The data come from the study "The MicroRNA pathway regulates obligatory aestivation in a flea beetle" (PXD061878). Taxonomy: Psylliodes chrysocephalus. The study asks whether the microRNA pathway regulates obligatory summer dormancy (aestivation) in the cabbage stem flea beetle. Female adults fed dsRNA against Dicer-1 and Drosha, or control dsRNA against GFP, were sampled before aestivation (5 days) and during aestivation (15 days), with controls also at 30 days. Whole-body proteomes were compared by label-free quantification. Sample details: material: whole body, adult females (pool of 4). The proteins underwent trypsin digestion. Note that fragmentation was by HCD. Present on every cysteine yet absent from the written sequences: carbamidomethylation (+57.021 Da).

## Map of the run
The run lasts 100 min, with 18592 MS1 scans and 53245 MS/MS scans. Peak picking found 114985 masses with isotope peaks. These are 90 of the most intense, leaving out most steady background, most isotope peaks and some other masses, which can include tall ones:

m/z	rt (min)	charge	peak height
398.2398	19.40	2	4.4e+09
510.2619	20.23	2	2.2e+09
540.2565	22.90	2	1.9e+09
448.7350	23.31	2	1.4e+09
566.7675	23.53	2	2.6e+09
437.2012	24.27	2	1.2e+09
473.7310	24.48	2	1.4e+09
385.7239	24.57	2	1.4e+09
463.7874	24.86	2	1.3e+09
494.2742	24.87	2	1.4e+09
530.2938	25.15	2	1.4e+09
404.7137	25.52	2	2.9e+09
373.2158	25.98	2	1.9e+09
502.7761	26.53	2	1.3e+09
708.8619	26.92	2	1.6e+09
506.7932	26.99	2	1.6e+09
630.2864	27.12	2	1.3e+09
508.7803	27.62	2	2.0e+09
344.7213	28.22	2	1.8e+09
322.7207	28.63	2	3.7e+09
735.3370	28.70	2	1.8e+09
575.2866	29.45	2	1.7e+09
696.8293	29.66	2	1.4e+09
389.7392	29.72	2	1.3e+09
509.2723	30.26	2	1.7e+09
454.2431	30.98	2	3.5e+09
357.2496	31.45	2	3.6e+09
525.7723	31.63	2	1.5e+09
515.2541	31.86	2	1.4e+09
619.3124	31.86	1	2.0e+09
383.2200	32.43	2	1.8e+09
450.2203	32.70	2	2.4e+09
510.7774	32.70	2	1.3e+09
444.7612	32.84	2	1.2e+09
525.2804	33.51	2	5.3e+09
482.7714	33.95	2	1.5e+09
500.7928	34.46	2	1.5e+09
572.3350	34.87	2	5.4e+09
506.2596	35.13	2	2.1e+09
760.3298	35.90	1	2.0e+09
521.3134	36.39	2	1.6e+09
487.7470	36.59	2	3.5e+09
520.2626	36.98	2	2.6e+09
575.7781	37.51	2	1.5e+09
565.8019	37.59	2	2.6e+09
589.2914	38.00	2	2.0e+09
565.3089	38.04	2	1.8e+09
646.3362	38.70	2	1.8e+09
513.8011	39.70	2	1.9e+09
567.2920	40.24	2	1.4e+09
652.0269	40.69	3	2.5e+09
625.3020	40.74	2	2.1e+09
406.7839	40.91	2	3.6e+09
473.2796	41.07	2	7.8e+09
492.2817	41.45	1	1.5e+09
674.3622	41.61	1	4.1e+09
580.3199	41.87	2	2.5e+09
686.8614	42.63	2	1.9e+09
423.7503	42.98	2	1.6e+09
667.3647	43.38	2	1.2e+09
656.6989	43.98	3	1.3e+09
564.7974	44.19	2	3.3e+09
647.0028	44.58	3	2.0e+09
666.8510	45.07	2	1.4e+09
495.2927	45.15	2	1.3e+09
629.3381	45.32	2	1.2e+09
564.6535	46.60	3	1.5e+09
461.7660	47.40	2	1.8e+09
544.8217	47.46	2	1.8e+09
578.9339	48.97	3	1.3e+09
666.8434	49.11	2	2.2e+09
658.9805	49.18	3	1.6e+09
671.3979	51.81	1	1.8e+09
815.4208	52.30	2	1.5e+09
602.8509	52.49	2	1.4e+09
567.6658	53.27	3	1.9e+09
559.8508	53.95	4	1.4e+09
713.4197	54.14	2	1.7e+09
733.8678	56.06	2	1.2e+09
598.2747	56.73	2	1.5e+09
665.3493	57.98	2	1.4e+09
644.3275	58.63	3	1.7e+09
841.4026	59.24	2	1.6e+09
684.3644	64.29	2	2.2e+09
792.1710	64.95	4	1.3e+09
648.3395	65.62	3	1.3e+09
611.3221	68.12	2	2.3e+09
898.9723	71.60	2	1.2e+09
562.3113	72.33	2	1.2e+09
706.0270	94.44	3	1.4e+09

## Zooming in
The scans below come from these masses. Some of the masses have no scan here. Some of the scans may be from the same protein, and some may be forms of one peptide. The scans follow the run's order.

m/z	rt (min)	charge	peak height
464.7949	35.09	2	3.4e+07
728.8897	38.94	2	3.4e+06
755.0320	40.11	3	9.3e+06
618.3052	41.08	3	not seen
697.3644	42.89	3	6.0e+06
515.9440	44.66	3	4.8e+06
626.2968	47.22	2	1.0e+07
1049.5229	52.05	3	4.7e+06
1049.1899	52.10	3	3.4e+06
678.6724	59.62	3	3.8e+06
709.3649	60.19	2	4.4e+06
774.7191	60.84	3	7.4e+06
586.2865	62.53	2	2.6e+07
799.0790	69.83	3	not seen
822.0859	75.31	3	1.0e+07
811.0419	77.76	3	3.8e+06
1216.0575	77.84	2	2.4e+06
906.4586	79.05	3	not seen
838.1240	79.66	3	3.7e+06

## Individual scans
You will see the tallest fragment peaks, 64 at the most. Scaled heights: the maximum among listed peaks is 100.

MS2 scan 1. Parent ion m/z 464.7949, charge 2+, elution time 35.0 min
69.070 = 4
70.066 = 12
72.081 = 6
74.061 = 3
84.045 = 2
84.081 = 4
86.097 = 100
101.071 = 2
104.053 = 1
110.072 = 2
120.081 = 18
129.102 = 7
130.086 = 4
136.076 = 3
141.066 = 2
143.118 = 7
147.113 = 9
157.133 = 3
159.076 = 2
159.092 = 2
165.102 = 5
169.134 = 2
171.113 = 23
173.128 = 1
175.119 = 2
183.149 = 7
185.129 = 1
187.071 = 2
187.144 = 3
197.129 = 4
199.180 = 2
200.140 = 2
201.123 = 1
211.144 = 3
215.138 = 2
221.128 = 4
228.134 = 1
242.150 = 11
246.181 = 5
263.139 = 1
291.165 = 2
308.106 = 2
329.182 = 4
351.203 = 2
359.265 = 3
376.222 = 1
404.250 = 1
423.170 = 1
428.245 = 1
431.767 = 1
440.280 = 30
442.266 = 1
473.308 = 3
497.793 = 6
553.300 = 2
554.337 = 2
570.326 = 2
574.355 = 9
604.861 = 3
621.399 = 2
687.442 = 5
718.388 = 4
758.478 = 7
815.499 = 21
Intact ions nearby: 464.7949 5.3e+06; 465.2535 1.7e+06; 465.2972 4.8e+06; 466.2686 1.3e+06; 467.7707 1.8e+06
First choice: IGALTNLVK
Chance of being right: 99%
Protein: hydroxyacylglutathione hydrolase (PSYICH_LOCUS1822, A0A9P0CLF1)
Peak identities: 72.081 -> V immonium, 74.061 -> T immonium, 84.081 -> K-NH3 immonium, 86.097 -> L/I immonium, 129.102 -> y1-H2O, 130.086 -> y1-NH3, 143.118 -> a2, 147.113 -> y1, 157.133 -> internal-AL-CO, 171.113 -> b2, 185.129 -> internal-AL, 187.144 -> internal-LT-CO, 197.129 -> internal-LT-H2O, 200.140 -> internal-NL-CO, 215.138 -> internal-LT, 228.134 -> internal-NL, 242.150 -> b3, 246.181 -> y2, 329.182 -> internal-LTN, 359.265 -> y3, 442.266 -> internal-LTNL, 473.308 -> y4, 553.300 -> b6-NH3, 570.326 -> b6, 574.355 -> y5, 687.442 -> y6, 758.478 -> y7, 815.499 -> y8

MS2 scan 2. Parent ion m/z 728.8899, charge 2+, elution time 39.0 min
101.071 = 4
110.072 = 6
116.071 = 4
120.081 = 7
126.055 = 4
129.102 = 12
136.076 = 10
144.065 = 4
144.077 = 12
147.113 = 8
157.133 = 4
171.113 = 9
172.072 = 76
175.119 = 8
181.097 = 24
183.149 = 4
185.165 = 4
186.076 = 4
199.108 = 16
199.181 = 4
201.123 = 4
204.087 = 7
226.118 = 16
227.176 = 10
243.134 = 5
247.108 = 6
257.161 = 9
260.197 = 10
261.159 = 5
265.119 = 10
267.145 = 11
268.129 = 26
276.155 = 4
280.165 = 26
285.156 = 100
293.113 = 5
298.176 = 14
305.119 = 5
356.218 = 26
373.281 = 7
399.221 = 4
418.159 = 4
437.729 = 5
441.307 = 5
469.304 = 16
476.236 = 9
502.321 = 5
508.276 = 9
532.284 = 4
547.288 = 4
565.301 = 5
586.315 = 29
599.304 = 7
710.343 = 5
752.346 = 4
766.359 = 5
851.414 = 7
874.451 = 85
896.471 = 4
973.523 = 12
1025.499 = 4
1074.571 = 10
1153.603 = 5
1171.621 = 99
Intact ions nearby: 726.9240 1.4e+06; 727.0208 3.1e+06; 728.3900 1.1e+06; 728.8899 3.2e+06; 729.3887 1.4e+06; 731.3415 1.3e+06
First choice: NGLPTVPSTIAEEK isolated at M+1
Chance of being right: 99%
Protein: hydroxyacylglutathione hydrolase (PSYICH_LOCUS1822, A0A9P0CLF1)
Peak identities: 129.102 -> y1-H2O, 144.077 -> a2, 147.113 -> y1, 171.113 -> internal-GL, 172.072 -> b2, 181.097 -> internal-PT-H2O, 199.108 -> internal-PT, 201.123 -> internal-TV, 257.161 -> a3, 267.145 -> b3-H2O, 268.129 -> b3-NH3, 276.155 -> y2, 280.165 -> internal-PTV-H2O, 285.156 -> b3, 298.176 -> internal-PTV, 399.221 -> internal-PSTI, 437.729 -> y8²⁺, 476.236 -> y4, 565.301 -> b6-NH3, 586.315 -> y11²⁺, 599.304 -> internal-PSTIAE, 874.451 -> y8, 973.523 -> y9, 1074.571 -> y10, 1153.603 -> y11-H2O, 1171.621 -> y11

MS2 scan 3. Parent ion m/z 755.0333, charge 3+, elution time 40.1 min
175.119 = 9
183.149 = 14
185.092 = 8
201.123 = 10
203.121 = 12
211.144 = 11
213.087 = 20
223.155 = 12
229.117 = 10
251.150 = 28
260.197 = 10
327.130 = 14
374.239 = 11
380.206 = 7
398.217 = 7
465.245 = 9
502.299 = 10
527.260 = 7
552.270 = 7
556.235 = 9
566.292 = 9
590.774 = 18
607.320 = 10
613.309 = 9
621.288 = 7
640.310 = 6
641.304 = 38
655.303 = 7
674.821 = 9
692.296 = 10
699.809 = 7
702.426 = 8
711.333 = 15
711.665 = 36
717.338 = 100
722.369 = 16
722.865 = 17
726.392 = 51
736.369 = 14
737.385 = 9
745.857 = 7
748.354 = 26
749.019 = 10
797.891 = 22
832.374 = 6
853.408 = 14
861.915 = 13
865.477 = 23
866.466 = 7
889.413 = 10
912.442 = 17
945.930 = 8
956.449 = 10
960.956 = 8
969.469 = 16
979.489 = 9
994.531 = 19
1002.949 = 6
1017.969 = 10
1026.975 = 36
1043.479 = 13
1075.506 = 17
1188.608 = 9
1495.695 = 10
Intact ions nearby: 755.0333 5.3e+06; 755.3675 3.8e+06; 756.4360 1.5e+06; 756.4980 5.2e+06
First choice: LPDNTQVFCGHEYTVQNLK
Chance of being right: 99%
Protein: hydroxyacylglutathione hydrolase (PSYICH_LOCUS1822, A0A9P0CLF1)
Peak identities: 183.149 -> a2, 211.144 -> b2, 260.197 -> y2, 327.130 -> internal-PDN, 374.239 -> y3, 502.299 -> y4, 556.235 -> internal-PDNTQ, 566.292 -> y9²⁺, 655.303 -> internal-PDNTQV, 674.821 -> y11²⁺, 699.809 -> b12²⁺, 717.338 -> y18³⁺, 748.354 -> y12²⁺, 749.019 -> precursor-H2O³⁺, 797.891 -> y13²⁺, 853.408 -> y14-NH3²⁺, 861.915 -> y14²⁺, 865.477 -> y7, 912.442 -> y15²⁺, 960.956 -> y16-NH3²⁺, 969.469 -> y16²⁺, 994.531 -> y8, 1017.969 -> y17-H2O²⁺, 1026.975 -> y17²⁺, 1188.608 -> y10, 1495.695 -> y12

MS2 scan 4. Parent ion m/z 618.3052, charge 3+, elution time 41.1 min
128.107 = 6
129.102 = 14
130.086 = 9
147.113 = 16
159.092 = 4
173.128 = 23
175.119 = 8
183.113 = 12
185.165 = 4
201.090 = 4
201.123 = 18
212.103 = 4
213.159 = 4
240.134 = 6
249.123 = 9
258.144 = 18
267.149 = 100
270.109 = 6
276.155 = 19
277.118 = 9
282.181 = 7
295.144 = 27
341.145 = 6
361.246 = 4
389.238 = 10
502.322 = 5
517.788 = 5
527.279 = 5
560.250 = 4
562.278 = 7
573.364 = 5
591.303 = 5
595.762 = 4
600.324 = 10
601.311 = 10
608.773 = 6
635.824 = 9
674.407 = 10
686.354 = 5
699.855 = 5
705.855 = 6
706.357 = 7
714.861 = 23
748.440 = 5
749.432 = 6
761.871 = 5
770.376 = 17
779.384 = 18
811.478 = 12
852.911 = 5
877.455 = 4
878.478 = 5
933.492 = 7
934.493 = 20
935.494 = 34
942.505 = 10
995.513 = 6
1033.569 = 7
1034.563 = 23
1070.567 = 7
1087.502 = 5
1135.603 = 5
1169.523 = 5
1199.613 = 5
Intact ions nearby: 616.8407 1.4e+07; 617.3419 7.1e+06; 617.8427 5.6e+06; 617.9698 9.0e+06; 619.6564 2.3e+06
First choice: FFEGTAEQMHTALIEK isolated at M+1
Chance of being right: 99%
Protein: hydroxyacylglutathione hydrolase (PSYICH_LOCUS1822, A0A9P0CLF1)
Peak identities: 129.102 -> y1-H2O, 130.086 -> y1-NH3, 147.113 -> y1, 249.123 -> internal-FE-CO, 258.144 -> y2-H2O, 267.149 -> a2, 276.155 -> y2, 277.118 -> internal-FE, 295.144 -> b2, 389.238 -> y3, 502.322 -> y4, 527.279 -> y9-NH3²⁺, 573.364 -> y5, 591.303 -> y10-H2O²⁺, 635.824 -> y11²⁺, 674.407 -> y6, 686.354 -> y12²⁺, 705.855 -> y13-H2O²⁺, 706.357 -> y13-NH3²⁺, 714.861 -> y13²⁺, 770.376 -> y14-H2O²⁺, 779.384 -> y14²⁺, 811.478 -> y7, 852.911 -> y15²⁺, 942.505 -> y8, 1070.567 -> y9, 1199.613 -> y10

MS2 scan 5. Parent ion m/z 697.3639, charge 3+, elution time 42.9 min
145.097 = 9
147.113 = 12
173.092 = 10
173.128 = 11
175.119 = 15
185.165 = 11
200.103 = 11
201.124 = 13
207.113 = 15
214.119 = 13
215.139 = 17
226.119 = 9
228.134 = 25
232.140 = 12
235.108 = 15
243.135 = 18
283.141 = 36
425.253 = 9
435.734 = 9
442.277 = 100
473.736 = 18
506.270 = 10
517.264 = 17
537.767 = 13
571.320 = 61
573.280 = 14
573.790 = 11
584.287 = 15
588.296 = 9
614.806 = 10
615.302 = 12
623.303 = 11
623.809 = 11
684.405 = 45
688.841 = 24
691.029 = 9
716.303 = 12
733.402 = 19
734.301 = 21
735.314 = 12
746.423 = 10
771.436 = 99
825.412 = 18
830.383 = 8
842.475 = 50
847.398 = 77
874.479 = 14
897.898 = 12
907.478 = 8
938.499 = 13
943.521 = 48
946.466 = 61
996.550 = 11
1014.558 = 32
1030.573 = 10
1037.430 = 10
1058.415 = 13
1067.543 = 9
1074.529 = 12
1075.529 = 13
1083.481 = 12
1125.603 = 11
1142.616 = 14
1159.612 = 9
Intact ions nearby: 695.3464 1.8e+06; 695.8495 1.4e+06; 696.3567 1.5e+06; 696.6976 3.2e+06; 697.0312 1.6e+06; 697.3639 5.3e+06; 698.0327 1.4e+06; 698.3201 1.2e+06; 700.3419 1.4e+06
First choice: KAACDTSLVQATASLEPIGR isolated at M+2
Chance of being right: 99%
Protein: Uncharacterized protein (PSYICH_LOCUS3173, A0A9P0G8V8)
Peak identities: 145.097 -> internal-AT-CO, 173.092 -> internal-AT, 173.128 -> internal-SL-CO, 175.119 -> y1, 200.103 -> internal-QA, 201.124 -> internal-SL, 215.139 -> internal-LE-CO, 228.134 -> internal-VQ, 232.140 -> y2, 243.135 -> internal-LE, 425.253 -> y4-NH3, 442.277 -> y4, 473.736 -> b9²⁺, 537.767 -> b10²⁺, 571.320 -> y5, 573.280 -> b11²⁺, 614.806 -> b12-H2O²⁺, 615.302 -> b12-H2O²⁺+i, 623.809 -> b12²⁺, 684.405 -> y6, 716.303 -> b7-H2O, 771.436 -> y7, 842.475 -> y8, 847.398 -> b8, 943.521 -> y9, 946.466 -> b9, 996.550 -> y10-H2O, 1014.558 -> y10, 1074.529 -> b10, 1075.529 -> b10+i, 1142.616 -> y11

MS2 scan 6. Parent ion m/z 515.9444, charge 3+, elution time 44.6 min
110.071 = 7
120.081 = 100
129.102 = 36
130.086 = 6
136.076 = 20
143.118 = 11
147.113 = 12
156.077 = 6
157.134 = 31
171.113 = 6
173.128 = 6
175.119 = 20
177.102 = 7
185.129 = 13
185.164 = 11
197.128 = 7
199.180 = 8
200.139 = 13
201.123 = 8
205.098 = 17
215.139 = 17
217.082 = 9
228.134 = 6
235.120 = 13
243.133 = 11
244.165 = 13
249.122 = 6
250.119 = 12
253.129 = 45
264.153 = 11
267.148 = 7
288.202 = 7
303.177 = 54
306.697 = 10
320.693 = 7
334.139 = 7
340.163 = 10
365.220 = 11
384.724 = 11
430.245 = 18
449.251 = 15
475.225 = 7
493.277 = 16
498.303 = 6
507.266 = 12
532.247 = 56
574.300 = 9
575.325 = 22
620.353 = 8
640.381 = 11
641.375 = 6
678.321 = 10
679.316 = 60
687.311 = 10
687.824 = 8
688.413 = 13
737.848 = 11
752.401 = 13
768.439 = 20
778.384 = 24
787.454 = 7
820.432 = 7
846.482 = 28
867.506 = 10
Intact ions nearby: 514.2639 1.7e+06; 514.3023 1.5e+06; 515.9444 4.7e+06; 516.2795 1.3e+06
First choice: KFPGPLQVFGGDQR
Chance of being right: 99%
Protein: hydroxyacylglutathione hydrolase (PSYICH_LOCUS1822, A0A9P0CLF1)
Peak identities: 120.081 -> F immonium, 175.119 -> y1, 177.102 -> internal-FG-CO, 200.139 -> internal-QV-CO, 205.098 -> internal-FG, 228.134 -> internal-QV, 264.153 -> b5²⁺, 303.177 -> y2, 320.693 -> b6²⁺, 340.163 -> y6²⁺, 365.220 -> internal-PGPL, 384.724 -> b7²⁺, 430.245 -> b4, 475.225 -> y4, 493.277 -> internal-PGPLQ, 532.247 -> y5, 640.381 -> b6, 679.316 -> y6, 768.439 -> b7, 778.384 -> y7, 867.506 -> b8

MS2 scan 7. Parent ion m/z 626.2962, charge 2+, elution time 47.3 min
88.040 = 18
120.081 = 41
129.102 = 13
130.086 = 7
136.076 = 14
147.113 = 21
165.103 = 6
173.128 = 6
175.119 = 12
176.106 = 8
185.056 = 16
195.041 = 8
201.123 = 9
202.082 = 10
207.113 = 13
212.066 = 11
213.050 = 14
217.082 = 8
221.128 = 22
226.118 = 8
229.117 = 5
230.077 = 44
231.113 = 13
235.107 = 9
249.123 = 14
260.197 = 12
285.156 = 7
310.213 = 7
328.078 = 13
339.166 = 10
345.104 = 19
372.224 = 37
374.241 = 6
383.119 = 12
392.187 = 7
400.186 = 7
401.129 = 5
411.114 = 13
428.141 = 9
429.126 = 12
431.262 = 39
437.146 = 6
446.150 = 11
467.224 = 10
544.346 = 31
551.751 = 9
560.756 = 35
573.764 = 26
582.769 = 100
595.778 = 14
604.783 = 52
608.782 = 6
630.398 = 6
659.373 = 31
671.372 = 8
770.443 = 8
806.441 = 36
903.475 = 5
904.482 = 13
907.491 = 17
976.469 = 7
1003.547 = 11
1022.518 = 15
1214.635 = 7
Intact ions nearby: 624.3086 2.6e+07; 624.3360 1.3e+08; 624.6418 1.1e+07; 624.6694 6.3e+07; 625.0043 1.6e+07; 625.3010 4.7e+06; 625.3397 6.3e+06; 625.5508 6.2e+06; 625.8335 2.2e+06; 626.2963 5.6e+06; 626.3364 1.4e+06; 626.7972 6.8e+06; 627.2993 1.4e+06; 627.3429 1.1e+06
First choice: DNDTFDIGNIK
Chance of being right: 99%
Protein: hydroxyacylglutathione hydrolase (PSYICH_LOCUS1822, A0A9P0CLF1)
Peak identities: 88.040 -> a1, 120.081 -> F immonium, 129.102 -> y1-H2O, 130.086 -> y1-NH3, 147.113 -> y1, 201.123 -> internal-DI-CO, 202.082 -> a2, 212.066 -> b2-H2O, 213.050 -> b2-NH3, 217.082 -> internal-DT, 221.128 -> internal-TF-CO, 229.117 -> internal-DI, 230.077 -> b2, 231.113 -> internal-TF-H2O, 249.123 -> internal-TF, 260.197 -> y2, 285.156 -> internal-IGN, 328.078 -> b3-NH3, 345.104 -> b3, 374.241 -> y3, 400.186 -> internal-DIGN, 428.141 -> b4-H2O, 429.126 -> b4-NH3, 431.262 -> y4, 446.150 -> b4, 544.346 -> y5, 659.373 -> y6, 806.441 -> y7, 907.491 -> y8, 1022.518 -> y9

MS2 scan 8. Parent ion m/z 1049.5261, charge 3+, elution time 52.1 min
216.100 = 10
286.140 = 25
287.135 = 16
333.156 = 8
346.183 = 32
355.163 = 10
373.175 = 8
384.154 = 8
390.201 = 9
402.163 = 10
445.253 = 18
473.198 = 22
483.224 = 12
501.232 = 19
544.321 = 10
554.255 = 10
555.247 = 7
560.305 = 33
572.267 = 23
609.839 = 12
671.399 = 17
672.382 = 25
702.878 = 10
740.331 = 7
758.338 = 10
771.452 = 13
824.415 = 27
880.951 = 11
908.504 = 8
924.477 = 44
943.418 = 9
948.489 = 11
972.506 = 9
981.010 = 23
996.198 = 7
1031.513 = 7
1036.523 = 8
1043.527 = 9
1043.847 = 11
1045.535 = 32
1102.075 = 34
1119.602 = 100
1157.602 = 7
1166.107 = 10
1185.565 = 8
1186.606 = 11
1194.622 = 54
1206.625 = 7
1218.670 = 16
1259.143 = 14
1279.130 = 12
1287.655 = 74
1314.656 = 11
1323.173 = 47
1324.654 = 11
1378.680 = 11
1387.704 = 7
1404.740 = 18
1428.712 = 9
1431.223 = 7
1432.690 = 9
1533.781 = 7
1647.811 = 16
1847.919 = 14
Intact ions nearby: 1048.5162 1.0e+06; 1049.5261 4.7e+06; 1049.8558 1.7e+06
First choice: VDASQAGEGQLEISINEGEVPNHVQVVGGGR isolated at M+1
Chance of being right: 99%
Protein: Filamin (PSYICH_LOCUS5503, A0A9P0CTB2)
Peak identities: 216.100 -> internal-SQ, 286.140 -> b3, 287.135 -> internal-ASQ, 346.183 -> y4, 355.163 -> b4-H2O, 373.175 -> b4, 402.163 -> internal-DASQ, 445.253 -> y5, 483.224 -> b5-H2O, 501.232 -> b5, 544.321 -> y6, 554.255 -> b6-H2O, 555.247 -> b6-NH3, 560.305 -> y11²⁺, 572.267 -> b6, 609.839 -> y12²⁺, 672.382 -> y7, 702.878 -> y14²⁺, 740.331 -> b8-H2O, 758.338 -> b8, 771.452 -> y8, 824.415 -> y16²⁺, 880.951 -> y17²⁺, 908.504 -> y9, 924.477 -> y18²⁺, 943.418 -> b10, 972.506 -> y19-NH3²⁺, 981.010 -> y19²⁺, 1036.523 -> y20-H2O²⁺, 1043.527 -> precursor-NH3³⁺, 1045.535 -> y20²⁺, 1102.075 -> y21²⁺, 1119.602 -> y11, 1157.602 -> y22-NH3²⁺, 1166.107 -> y22²⁺, 1194.622 -> y23²⁺, 1218.670 -> y12, 1259.143 -> y24²⁺, 1279.130 -> y25-NH3²⁺, 1287.655 -> y25²⁺, 1314.656 -> y26-NH3²⁺, 1323.173 -> y26²⁺, 1378.680 -> y27-NH3²⁺, 1387.704 -> y14-NH3, 1404.740 -> y14, 1533.781 -> y15, 1647.811 -> y16, 1847.919 -> y18

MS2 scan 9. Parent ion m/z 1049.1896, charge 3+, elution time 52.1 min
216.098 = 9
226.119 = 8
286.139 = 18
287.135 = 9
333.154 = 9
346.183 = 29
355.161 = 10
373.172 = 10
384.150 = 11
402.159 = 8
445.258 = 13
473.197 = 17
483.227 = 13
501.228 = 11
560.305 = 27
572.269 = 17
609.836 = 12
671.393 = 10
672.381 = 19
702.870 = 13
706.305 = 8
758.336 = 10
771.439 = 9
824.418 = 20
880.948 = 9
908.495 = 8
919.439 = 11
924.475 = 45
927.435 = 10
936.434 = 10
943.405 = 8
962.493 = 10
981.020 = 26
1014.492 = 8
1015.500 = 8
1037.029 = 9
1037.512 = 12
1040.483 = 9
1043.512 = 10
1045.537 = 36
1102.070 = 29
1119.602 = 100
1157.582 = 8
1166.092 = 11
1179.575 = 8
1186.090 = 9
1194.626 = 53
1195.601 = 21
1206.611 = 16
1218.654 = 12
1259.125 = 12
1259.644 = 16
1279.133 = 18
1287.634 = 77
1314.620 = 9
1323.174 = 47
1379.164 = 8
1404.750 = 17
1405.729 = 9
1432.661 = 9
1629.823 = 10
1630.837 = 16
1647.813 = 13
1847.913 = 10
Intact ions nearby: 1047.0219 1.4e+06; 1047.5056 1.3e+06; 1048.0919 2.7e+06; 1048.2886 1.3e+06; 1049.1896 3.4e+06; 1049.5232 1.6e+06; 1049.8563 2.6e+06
First choice: VDASQAGEGQLEISINEGEVPNHVQVVGGGR
Chance of being right: 99%
Protein: Filamin (PSYICH_LOCUS5503, A0A9P0CTB2)
Peak identities: 216.098 -> internal-SQ, 286.139 -> b3, 287.135 -> internal-ASQ, 346.183 -> y4, 355.161 -> b4-H2O, 373.172 -> b4, 402.159 -> internal-DASQ, 445.258 -> y5, 483.227 -> b5-H2O, 501.228 -> b5, 560.305 -> y11²⁺, 572.269 -> b6, 609.836 -> y12²⁺, 672.381 -> y7, 702.870 -> y14²⁺, 758.336 -> b8, 771.439 -> y8, 824.418 -> y16²⁺, 880.948 -> y17²⁺, 908.495 -> y9, 924.475 -> y18²⁺, 943.405 -> b10, 981.020 -> y19²⁺, 1037.029 -> y20-NH3²⁺, 1043.512 -> precursor-NH3³⁺, 1045.537 -> y20²⁺, 1102.070 -> y21²⁺, 1119.602 -> y11, 1157.582 -> y22-NH3²⁺, 1166.092 -> y22²⁺, 1186.090 -> y23-NH3²⁺, 1194.626 -> y23²⁺, 1218.654 -> y12, 1259.125 -> y24²⁺, 1279.133 -> y25-NH3²⁺, 1287.634 -> y25²⁺, 1323.174 -> y26²⁺, 1404.750 -> y14, 1629.823 -> y16-H2O, 1630.837 -> y16-H2O+i, 1647.813 -> y16, 1847.913 -> y18

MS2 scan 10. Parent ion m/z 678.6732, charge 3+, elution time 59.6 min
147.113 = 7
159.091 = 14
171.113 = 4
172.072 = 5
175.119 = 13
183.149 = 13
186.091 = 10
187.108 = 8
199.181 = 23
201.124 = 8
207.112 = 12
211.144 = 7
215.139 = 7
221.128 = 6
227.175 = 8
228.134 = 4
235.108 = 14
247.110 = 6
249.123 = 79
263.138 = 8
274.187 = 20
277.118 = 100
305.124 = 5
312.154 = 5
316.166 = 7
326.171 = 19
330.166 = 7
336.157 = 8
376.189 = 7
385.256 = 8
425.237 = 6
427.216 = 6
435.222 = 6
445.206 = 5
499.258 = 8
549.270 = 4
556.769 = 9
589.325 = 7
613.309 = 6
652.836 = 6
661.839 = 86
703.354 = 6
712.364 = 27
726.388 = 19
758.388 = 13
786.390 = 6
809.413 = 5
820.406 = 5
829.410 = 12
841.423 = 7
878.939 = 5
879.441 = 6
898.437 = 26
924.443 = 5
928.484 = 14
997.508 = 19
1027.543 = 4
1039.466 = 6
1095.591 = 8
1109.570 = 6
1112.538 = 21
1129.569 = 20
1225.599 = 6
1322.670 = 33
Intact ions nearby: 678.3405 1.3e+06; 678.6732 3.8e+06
First choice: FEVSFTPIDVGDHSVEVR isolated at M+1
Chance of being right: 99%
Protein: Filamin (PSYICH_LOCUS5503, A0A9P0CTB2)
Peak identities: 175.119 -> y1, 183.149 -> internal-PI-CO, 187.108 -> internal-VS, 207.112 -> internal-SF-CO, 211.144 -> internal-PI, 235.108 -> internal-SF, 249.123 -> a2, 274.187 -> y2, 277.118 -> b2, 326.171 -> internal-PID, 336.157 -> internal-SFT, 376.189 -> b3, 425.237 -> internal-PIDV, 427.216 -> internal-TPID, 435.222 -> internal-VSFT, 445.206 -> b4-H2O, 499.258 -> y9²⁺, 556.769 -> y10²⁺, 589.325 -> y5, 613.309 -> y11²⁺, 652.836 -> y12-H2O²⁺, 661.839 -> y12²⁺, 703.354 -> y13-H2O²⁺, 712.364 -> y13²⁺, 726.388 -> y6, 820.406 -> y15-H2O²⁺, 829.410 -> y15²⁺, 841.423 -> y7, 878.939 -> y16²⁺, 879.441 -> y16²⁺+i, 898.437 -> y8, 997.508 -> y9, 1112.538 -> y10, 1225.599 -> y11, 1322.670 -> y12

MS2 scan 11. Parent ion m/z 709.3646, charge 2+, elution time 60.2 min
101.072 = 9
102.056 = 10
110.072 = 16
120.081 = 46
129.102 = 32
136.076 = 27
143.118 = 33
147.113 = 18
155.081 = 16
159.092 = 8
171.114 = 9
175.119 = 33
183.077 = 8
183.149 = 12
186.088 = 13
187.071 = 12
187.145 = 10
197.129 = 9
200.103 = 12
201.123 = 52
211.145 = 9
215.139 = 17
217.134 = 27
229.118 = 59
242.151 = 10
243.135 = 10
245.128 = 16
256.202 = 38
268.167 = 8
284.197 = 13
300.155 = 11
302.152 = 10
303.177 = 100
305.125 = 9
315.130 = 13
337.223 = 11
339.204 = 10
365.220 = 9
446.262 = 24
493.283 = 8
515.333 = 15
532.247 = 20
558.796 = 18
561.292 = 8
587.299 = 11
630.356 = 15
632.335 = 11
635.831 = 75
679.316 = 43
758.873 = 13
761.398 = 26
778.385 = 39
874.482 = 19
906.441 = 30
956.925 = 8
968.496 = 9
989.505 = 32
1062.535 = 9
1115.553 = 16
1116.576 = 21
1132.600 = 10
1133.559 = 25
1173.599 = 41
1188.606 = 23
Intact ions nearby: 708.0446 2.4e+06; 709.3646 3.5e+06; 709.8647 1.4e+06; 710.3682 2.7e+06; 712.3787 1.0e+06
Relative to scan 6, the neutral mass is about 128.10 Da lighter. Recurring here: that scan's y1, y2, y5, y6 and y7. Shifted by that mass: that scan's b4 to 302.152 (b3 here).
First choice: FPGPLQVFGGDQR
Chance of being right: 99%
Protein: hydroxyacylglutathione hydrolase (PSYICH_LOCUS1822, A0A9P0CLF1)
Peak identities: 101.072 -> Q immonium, 120.081 -> F immonium, 155.081 -> internal-PG, 175.119 -> y1, 183.149 -> internal-PL-CO, 211.145 -> internal-PL, 217.134 -> a2, 242.151 -> internal-LQ, 245.128 -> b2, 268.167 -> internal-GPL, 302.152 -> b3, 303.177 -> y2, 339.204 -> internal-PLQ, 365.220 -> internal-PGPL, 532.247 -> y5, 558.796 -> y10²⁺, 587.299 -> y11²⁺, 635.831 -> y12²⁺, 679.316 -> y6, 778.385 -> y7, 906.441 -> y8, 1115.553 -> b11, 1116.576 -> y10, 1173.599 -> y11

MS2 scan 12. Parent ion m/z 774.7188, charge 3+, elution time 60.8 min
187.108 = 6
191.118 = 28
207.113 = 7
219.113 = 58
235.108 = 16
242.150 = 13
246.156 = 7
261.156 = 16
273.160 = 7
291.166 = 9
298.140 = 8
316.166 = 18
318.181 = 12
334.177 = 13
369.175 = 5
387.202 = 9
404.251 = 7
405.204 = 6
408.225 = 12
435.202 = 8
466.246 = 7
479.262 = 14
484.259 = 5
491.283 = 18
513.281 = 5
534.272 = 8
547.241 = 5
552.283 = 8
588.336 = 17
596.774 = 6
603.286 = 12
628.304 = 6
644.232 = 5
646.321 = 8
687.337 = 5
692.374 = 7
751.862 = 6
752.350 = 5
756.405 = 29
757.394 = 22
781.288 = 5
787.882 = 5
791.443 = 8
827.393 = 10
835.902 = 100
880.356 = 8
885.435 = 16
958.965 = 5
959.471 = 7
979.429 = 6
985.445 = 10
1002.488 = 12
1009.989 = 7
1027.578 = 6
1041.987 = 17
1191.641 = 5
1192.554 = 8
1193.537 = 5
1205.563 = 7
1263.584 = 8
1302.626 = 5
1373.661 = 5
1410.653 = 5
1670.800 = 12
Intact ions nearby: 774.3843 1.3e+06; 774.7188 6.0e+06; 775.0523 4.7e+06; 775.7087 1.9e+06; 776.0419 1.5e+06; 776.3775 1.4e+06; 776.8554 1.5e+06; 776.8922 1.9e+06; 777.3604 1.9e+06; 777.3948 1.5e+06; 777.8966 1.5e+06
First choice: FAVSFVPAEACDHVVNVAFNK isolated at M+1
Chance of being right: 99%
Protein: Filamin (PSYICH_LOCUS5503, A0A9P0CTB2)
Peak identities: 187.108 -> internal-VS, 191.118 -> a2, 207.113 -> internal-SF-CO, 219.113 -> b2, 235.108 -> internal-SF, 261.156 -> y2, 298.140 -> internal-PAE, 316.166 -> internal-VSF-H2O, 318.181 -> b3, 334.177 -> internal-VSF, 369.175 -> internal-PAEA, 387.202 -> b4-H2O, 408.225 -> y3, 479.262 -> y4, 534.272 -> b5-H2O, 552.283 -> b5, 644.232 -> internal-PAEACD, 687.337 -> y12²⁺, 692.374 -> y6, 751.862 -> y13²⁺, 791.443 -> y7, 827.393 -> y15-NH3²⁺, 835.902 -> y15²⁺, 885.435 -> y16²⁺, 958.965 -> y17²⁺, 959.471 -> y17²⁺+i, 1002.488 -> y18²⁺, 1027.578 -> y9, 1302.626 -> y11, 1373.661 -> y12, 1670.800 -> y15

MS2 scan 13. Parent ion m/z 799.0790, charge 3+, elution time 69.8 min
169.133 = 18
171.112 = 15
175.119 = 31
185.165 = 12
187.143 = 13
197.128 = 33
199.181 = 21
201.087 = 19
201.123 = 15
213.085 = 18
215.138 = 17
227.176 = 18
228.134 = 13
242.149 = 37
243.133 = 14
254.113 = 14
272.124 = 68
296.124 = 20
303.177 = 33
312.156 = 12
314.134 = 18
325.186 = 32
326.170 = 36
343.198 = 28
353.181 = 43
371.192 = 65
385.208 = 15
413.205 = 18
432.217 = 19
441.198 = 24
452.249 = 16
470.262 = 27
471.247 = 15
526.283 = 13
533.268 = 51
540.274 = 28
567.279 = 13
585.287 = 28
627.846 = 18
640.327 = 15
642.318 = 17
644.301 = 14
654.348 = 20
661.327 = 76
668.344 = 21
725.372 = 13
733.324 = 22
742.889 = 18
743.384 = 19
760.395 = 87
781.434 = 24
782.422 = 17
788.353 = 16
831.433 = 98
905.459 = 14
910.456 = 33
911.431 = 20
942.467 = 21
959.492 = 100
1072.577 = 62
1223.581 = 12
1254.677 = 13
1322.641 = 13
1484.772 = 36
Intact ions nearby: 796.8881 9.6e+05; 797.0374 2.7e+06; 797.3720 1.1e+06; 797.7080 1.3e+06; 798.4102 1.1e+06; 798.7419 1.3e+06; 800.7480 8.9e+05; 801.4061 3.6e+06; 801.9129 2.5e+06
First choice: EAAVVDPVEPDTVLQAVQTEGAR isolated at M+1
Chance of being right: 99%
Protein: hydroxyacylglutathione hydrolase (PSYICH_LOCUS1822, A0A9P0CLF1)
Peak identities: 169.133 -> internal-PV-CO, 171.112 -> internal-AV, 175.119 -> y1, 197.128 -> internal-PV, 201.087 -> b2, 201.123 -> internal-TV, 213.085 -> internal-DP, 228.134 -> internal-VQ, 242.149 -> internal-LQ, 254.113 -> b3-H2O, 272.124 -> b3, 296.124 -> internal-PDT-H2O, 303.177 -> y3, 312.156 -> internal-VDP, 314.134 -> internal-PDT, 326.170 -> internal-PVE, 343.198 -> a4, 353.181 -> b4-H2O, 371.192 -> b4, 385.208 -> internal-AVVD, 413.205 -> internal-PDTV, 432.217 -> y4, 441.198 -> internal-DPVE, 452.249 -> b5-H2O, 470.262 -> b5, 471.247 -> y9-H2O²⁺, 526.283 -> internal-PDTVL, 533.268 -> y5, 567.279 -> b6-H2O, 585.287 -> b6, 627.846 -> y12-H2O²⁺, 644.301 -> y6-NH3, 654.348 -> internal-PDTVLQ, 661.327 -> y6, 742.889 -> y14²⁺, 760.395 -> y7, 831.433 -> y8, 910.456 -> b9, 942.467 -> y9-NH3, 959.492 -> y9, 1072.577 -> y10, 1223.581 -> b12, 1254.677 -> y12-H2O, 1322.641 -> b13, 1484.772 -> y14

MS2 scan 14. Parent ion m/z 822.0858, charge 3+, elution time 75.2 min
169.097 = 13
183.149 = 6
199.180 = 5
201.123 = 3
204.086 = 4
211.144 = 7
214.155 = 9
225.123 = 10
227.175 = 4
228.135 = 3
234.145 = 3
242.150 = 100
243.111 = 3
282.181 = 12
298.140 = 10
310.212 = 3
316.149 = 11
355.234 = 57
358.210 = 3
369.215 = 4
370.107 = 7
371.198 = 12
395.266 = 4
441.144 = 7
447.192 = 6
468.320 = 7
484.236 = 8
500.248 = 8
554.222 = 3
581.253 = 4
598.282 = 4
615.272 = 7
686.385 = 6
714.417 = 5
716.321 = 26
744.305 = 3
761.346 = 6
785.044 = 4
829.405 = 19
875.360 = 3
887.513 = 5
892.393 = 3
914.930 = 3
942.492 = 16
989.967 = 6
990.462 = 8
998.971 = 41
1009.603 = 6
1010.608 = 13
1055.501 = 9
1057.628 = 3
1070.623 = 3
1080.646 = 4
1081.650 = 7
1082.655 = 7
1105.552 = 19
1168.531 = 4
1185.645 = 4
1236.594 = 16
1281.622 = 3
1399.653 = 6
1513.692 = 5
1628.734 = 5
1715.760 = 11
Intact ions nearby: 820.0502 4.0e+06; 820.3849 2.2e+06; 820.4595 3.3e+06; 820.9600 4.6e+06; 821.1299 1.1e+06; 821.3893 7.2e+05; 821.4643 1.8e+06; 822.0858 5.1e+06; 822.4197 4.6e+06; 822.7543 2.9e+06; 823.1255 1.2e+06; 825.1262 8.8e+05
First choice: IQILPALSDNYMYLITDEHSK
Chance of being right: 99%
Protein: hydroxyacylglutathione hydrolase (PSYICH_LOCUS1822, A0A9P0CLF1)
Peak identities: 169.097 -> internal-PA, 183.149 -> internal-LP-CO, 199.180 -> internal-IL-CO, 201.123 -> internal-LS, 211.144 -> internal-LP, 214.155 -> a2, 225.123 -> b2-NH3, 227.175 -> internal-IL, 234.145 -> y2, 242.150 -> b2, 282.181 -> internal-LPA, 298.140 -> internal-LSD-H2O, 316.149 -> internal-LSD, 355.234 -> b3, 369.215 -> internal-PALS, 395.266 -> internal-ILPA, 468.320 -> b4, 500.248 -> y4, 598.282 -> internal-PALSDN, 615.272 -> y5, 716.321 -> y6, 829.405 -> y7, 914.930 -> y15²⁺, 942.492 -> y8, 989.967 -> y17-H2O²⁺, 990.462 -> y17-NH3²⁺, 998.971 -> y17²⁺, 1055.501 -> y18²⁺, 1105.552 -> y9, 1236.594 -> y10, 1399.653 -> y11, 1513.692 -> y12, 1628.734 -> y13, 1715.760 -> y14

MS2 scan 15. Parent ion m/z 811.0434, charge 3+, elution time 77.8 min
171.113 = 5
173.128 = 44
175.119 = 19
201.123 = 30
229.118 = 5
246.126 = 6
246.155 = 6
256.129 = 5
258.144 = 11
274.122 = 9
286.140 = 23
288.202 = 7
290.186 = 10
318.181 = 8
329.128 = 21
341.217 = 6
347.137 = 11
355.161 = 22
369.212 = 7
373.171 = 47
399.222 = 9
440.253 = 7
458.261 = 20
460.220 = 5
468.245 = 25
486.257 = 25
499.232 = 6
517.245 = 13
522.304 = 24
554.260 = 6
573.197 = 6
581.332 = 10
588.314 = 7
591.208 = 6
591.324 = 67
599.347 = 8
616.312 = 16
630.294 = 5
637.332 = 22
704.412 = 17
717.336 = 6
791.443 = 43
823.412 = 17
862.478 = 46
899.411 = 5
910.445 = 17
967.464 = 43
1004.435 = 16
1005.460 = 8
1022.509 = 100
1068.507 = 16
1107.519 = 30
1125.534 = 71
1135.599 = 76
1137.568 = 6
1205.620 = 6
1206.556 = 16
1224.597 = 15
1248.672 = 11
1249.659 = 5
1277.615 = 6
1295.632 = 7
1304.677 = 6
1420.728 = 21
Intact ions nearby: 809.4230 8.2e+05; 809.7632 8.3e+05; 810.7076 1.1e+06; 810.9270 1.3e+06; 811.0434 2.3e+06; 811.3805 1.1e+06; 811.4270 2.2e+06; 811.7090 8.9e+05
First choice: VSCLGVTDN(deam)GMAVGTGSWDSFLR isolated at M+1
Chance of being right: 90%
Protein: Uncharacterized protein (PSYICH_LOCUS3173, A0A9P0G8V8)
Peak identities: 175.119 -> y1, 258.144 -> internal-GVT, 288.202 -> y2, 329.128 -> b3-H2O, 347.137 -> b3, 373.171 -> internal-GVTD, 460.220 -> b4, 499.232 -> b5-H2O, 517.245 -> b5, 522.304 -> y4, 554.260 -> y10-H2O²⁺, 588.314 -> a6, 616.312 -> b6, 637.332 -> y5, 823.412 -> y6, 910.445 -> y7, 967.464 -> y8, 1004.435 -> b10, 1068.507 -> y9, 1107.519 -> y10-H2O, 1125.534 -> y10, 1224.597 -> y11, 1277.615 -> y12-H2O, 1295.632 -> y12

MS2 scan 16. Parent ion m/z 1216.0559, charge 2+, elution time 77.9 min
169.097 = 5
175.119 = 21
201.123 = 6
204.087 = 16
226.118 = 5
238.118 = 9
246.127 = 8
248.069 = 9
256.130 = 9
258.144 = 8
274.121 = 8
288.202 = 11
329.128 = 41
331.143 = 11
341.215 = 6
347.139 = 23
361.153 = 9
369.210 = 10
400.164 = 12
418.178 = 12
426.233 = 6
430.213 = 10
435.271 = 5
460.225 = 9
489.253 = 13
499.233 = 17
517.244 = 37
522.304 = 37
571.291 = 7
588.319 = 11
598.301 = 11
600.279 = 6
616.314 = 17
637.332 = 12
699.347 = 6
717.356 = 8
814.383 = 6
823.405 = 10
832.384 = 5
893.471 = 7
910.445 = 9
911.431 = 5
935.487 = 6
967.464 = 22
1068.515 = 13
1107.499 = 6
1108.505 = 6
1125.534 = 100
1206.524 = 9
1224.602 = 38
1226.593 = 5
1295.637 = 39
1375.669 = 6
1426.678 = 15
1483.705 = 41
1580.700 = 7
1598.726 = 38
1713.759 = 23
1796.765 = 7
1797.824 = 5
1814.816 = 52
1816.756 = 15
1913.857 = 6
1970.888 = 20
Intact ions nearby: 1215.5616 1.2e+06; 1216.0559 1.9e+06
First choice: VSCLGVTDN(deam)GMAVGTGSWDSFLR isolated at M+1
Chance of being right: 90%
Protein: Uncharacterized protein (PSYICH_LOCUS3173, A0A9P0G8V8)
Peak identities: 169.097 -> b2-H2O, 175.119 -> y1, 201.123 -> internal-VT, 246.127 -> internal-CL-CO, 248.069 -> internal-SC, 258.144 -> internal-GVT, 274.121 -> internal-CL, 288.202 -> y2, 329.128 -> b3-H2O, 331.143 -> internal-CLG, 347.139 -> b3, 361.153 -> internal-SCL, 418.178 -> internal-SCLG, 430.213 -> internal-CLGV, 435.271 -> y3, 460.225 -> b4, 489.253 -> a5, 499.233 -> b5-H2O, 517.244 -> b5, 522.304 -> y4, 588.319 -> a6, 598.301 -> b6-H2O, 616.314 -> b6, 637.332 -> y5, 699.347 -> b7-H2O, 717.356 -> b7, 814.383 -> b8-H2O, 823.405 -> y6, 832.384 -> b8, 910.445 -> y7, 967.464 -> y8, 1068.515 -> y9, 1108.505 -> y10-NH3, 1125.534 -> y10, 1206.524 -> b12, 1224.602 -> y11, 1295.637 -> y12, 1426.678 -> y13, 1483.705 -> y14, 1580.700 -> y15-H2O, 1598.726 -> y15, 1713.759 -> y16, 1814.816 -> y17, 1913.857 -> y18, 1970.888 -> y19

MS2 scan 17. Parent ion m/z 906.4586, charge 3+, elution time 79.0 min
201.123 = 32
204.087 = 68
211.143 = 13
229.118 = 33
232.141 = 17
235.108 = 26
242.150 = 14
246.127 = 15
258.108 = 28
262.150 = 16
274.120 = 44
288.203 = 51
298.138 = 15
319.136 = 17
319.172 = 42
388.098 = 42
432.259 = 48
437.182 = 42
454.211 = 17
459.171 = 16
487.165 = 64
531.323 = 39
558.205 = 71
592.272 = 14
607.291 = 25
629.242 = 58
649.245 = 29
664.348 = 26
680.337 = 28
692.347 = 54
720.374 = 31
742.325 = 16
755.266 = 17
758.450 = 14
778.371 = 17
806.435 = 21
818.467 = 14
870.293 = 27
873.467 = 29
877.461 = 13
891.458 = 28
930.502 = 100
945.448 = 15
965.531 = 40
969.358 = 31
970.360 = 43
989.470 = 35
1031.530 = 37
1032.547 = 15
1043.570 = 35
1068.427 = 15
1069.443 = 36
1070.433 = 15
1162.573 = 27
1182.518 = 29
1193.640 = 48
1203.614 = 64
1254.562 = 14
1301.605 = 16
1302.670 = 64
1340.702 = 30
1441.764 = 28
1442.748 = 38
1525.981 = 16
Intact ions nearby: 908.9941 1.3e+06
First choice: FGNYPLPEAPN(deam)TIVCLGDQVVLSGR
Chance of being right: 65%
Other candidates: FGNYPLPEAPNTIVCLGDQVVLSGR isolated at M+1 (25%)
Deamidation and a 13C precursor both add about 1 Da.
Protein: Filamin (PSYICH_LOCUS5503, A0A9P0CTB2)
Peak identities (best match): 232.141 -> y2, 298.138 -> internal-PEA, 319.136 -> b3, 319.172 -> y3, 432.259 -> y4, 531.323 -> y5, 664.348 -> a6, 692.347 -> b6, 758.450 -> y7, 873.467 -> y8, 891.458 -> y17-H2O²⁺, 930.502 -> y9, 989.470 -> b9, 1043.570 -> y10, 1203.614 -> y11, 1302.670 -> y12

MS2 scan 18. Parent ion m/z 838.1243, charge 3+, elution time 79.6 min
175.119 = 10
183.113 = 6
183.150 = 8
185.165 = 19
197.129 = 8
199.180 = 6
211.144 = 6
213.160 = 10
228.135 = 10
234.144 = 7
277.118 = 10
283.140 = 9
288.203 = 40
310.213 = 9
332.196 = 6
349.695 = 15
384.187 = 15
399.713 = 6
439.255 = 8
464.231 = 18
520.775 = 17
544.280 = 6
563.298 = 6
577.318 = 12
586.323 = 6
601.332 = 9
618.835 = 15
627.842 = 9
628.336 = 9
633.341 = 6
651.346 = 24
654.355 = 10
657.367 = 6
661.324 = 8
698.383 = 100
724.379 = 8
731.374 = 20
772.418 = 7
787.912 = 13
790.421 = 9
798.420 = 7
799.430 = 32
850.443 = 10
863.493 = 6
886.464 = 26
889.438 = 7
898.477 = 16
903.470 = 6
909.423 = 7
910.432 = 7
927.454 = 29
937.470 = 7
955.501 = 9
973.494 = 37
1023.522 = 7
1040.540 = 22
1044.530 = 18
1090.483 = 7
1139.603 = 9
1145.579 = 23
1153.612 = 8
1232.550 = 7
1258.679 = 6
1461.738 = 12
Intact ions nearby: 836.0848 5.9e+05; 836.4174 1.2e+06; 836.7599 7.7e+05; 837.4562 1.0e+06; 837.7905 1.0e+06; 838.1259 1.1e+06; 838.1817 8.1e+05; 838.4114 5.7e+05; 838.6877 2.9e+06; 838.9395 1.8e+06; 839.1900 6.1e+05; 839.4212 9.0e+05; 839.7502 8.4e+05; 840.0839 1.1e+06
First choice: LVPANTPAVFEIITASSTPPTDLR isolated at M+2
Chance of being right: 99%
Protein: Filamin (PSYICH_LOCUS5503, A0A9P0CTB2)
Peak identities: 175.119 -> y1, 185.165 -> a2, 197.129 -> internal-VP, 213.160 -> b2, 277.118 -> internal-FE, 283.140 -> internal-PAN, 288.203 -> y2, 310.213 -> b3, 349.695 -> y6²⁺, 384.187 -> internal-PANT, 544.280 -> internal-PAVFE, 601.332 -> y5, 698.383 -> y6, 799.430 -> y7, 863.493 -> b9, 886.464 -> y8, 973.494 -> y9, 1044.530 -> y10, 1139.603 -> b11, 1145.579 -> y11

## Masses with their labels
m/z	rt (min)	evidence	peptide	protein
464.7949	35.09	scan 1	IGALTNLVK	hydroxyacylglutathione hydrolase (A0A9P0CLF1)
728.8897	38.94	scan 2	NGLPTVPSTIAEEK isolated at M+1	hydroxyacylglutathione hydrolase (A0A9P0CLF1)
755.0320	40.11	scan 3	LPDNTQVFCGHEYTVQNLK	hydroxyacylglutathione hydrolase (A0A9P0CLF1)
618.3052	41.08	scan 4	FFEGTAEQMHTALIEK isolated at M+1	hydroxyacylglutathione hydrolase (A0A9P0CLF1)
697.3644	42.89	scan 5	KAACDTSLVQATASLEPIGR isolated at M+2	Uncharacterized protein (A0A9P0G8V8)
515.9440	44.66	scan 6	KFPGPLQVFGGDQR	hydroxyacylglutathione hydrolase (A0A9P0CLF1)
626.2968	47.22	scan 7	DNDTFDIGNIK	hydroxyacylglutathione hydrolase (A0A9P0CLF1)
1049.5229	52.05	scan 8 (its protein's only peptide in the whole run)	VDASQAGEGQLEISINEGEVPNHVQVVGGGR isolated at M+1	Filamin (A0A9P0CTB2) (rests on one peptide)
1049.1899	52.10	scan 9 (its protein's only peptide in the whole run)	VDASQAGEGQLEISINEGEVPNHVQVVGGGR	Filamin (A0A9P0CTB2) (rests on one peptide)
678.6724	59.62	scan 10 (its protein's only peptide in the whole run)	FEVSFTPIDVGDHSVEVR isolated at M+1	Filamin (A0A9P0CTB2) (rests on one peptide)
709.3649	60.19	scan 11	FPGPLQVFGGDQR	hydroxyacylglutathione hydrolase (A0A9P0CLF1)
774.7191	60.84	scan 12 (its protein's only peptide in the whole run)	FAVSFVPAEACDHVVNVAFNK isolated at M+1	Filamin (A0A9P0CTB2) (rests on one peptide)
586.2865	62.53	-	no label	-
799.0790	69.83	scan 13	EAAVVDPVEPDTVLQAVQTEGAR isolated at M+1	hydroxyacylglutathione hydrolase (A0A9P0CLF1)
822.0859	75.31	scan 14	IQILPALSDNYMYLITDEHSK	hydroxyacylglutathione hydrolase (A0A9P0CLF1)
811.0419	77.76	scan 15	VSCLGVTDN(deam)GMAVGTGSWDSFLR isolated at M+1	Uncharacterized protein (A0A9P0G8V8)
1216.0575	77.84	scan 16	VSCLGVTDN(deam)GMAVGTGSWDSFLR isolated at M+1	Uncharacterized protein (A0A9P0G8V8)
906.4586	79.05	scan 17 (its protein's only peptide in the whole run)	FGNYPLPEAPN(deam)TIVCLGDQVVLSGR (uncertain)	Filamin (A0A9P0CTB2) (rests on one peptide)
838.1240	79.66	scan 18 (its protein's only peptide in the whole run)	LVPANTPAVFEIITASSTPPTDLR isolated at M+2	Filamin (A0A9P0CTB2) (rests on one peptide)

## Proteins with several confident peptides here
- Scans 1, 2, 3, 4, 6, 7, 11, 13 and 14: 9 peptides of hydroxyacylglutathione hydrolase (PSYICH_LOCUS1822, A0A9P0CLF1). These scans cover residues 49-92, 115-148, 189-204, 208-226 and 251-264 of its 302 residues.
- Scans 5, 15 and 16: 2 peptides of Uncharacterized protein (PSYICH_LOCUS3173, A0A9P0G8V8). These scans cover residues 23-42 and 315-337 of its 340 residues.
- Scans 8, 9, 10, 12, 17 and 18: 5 peptides of Filamin (PSYICH_LOCUS5503, A0A9P0CTB2). These scans cover residues 16-39, 119-149, 330-350, 596-613 and 1431-1455 of its 1742 residues.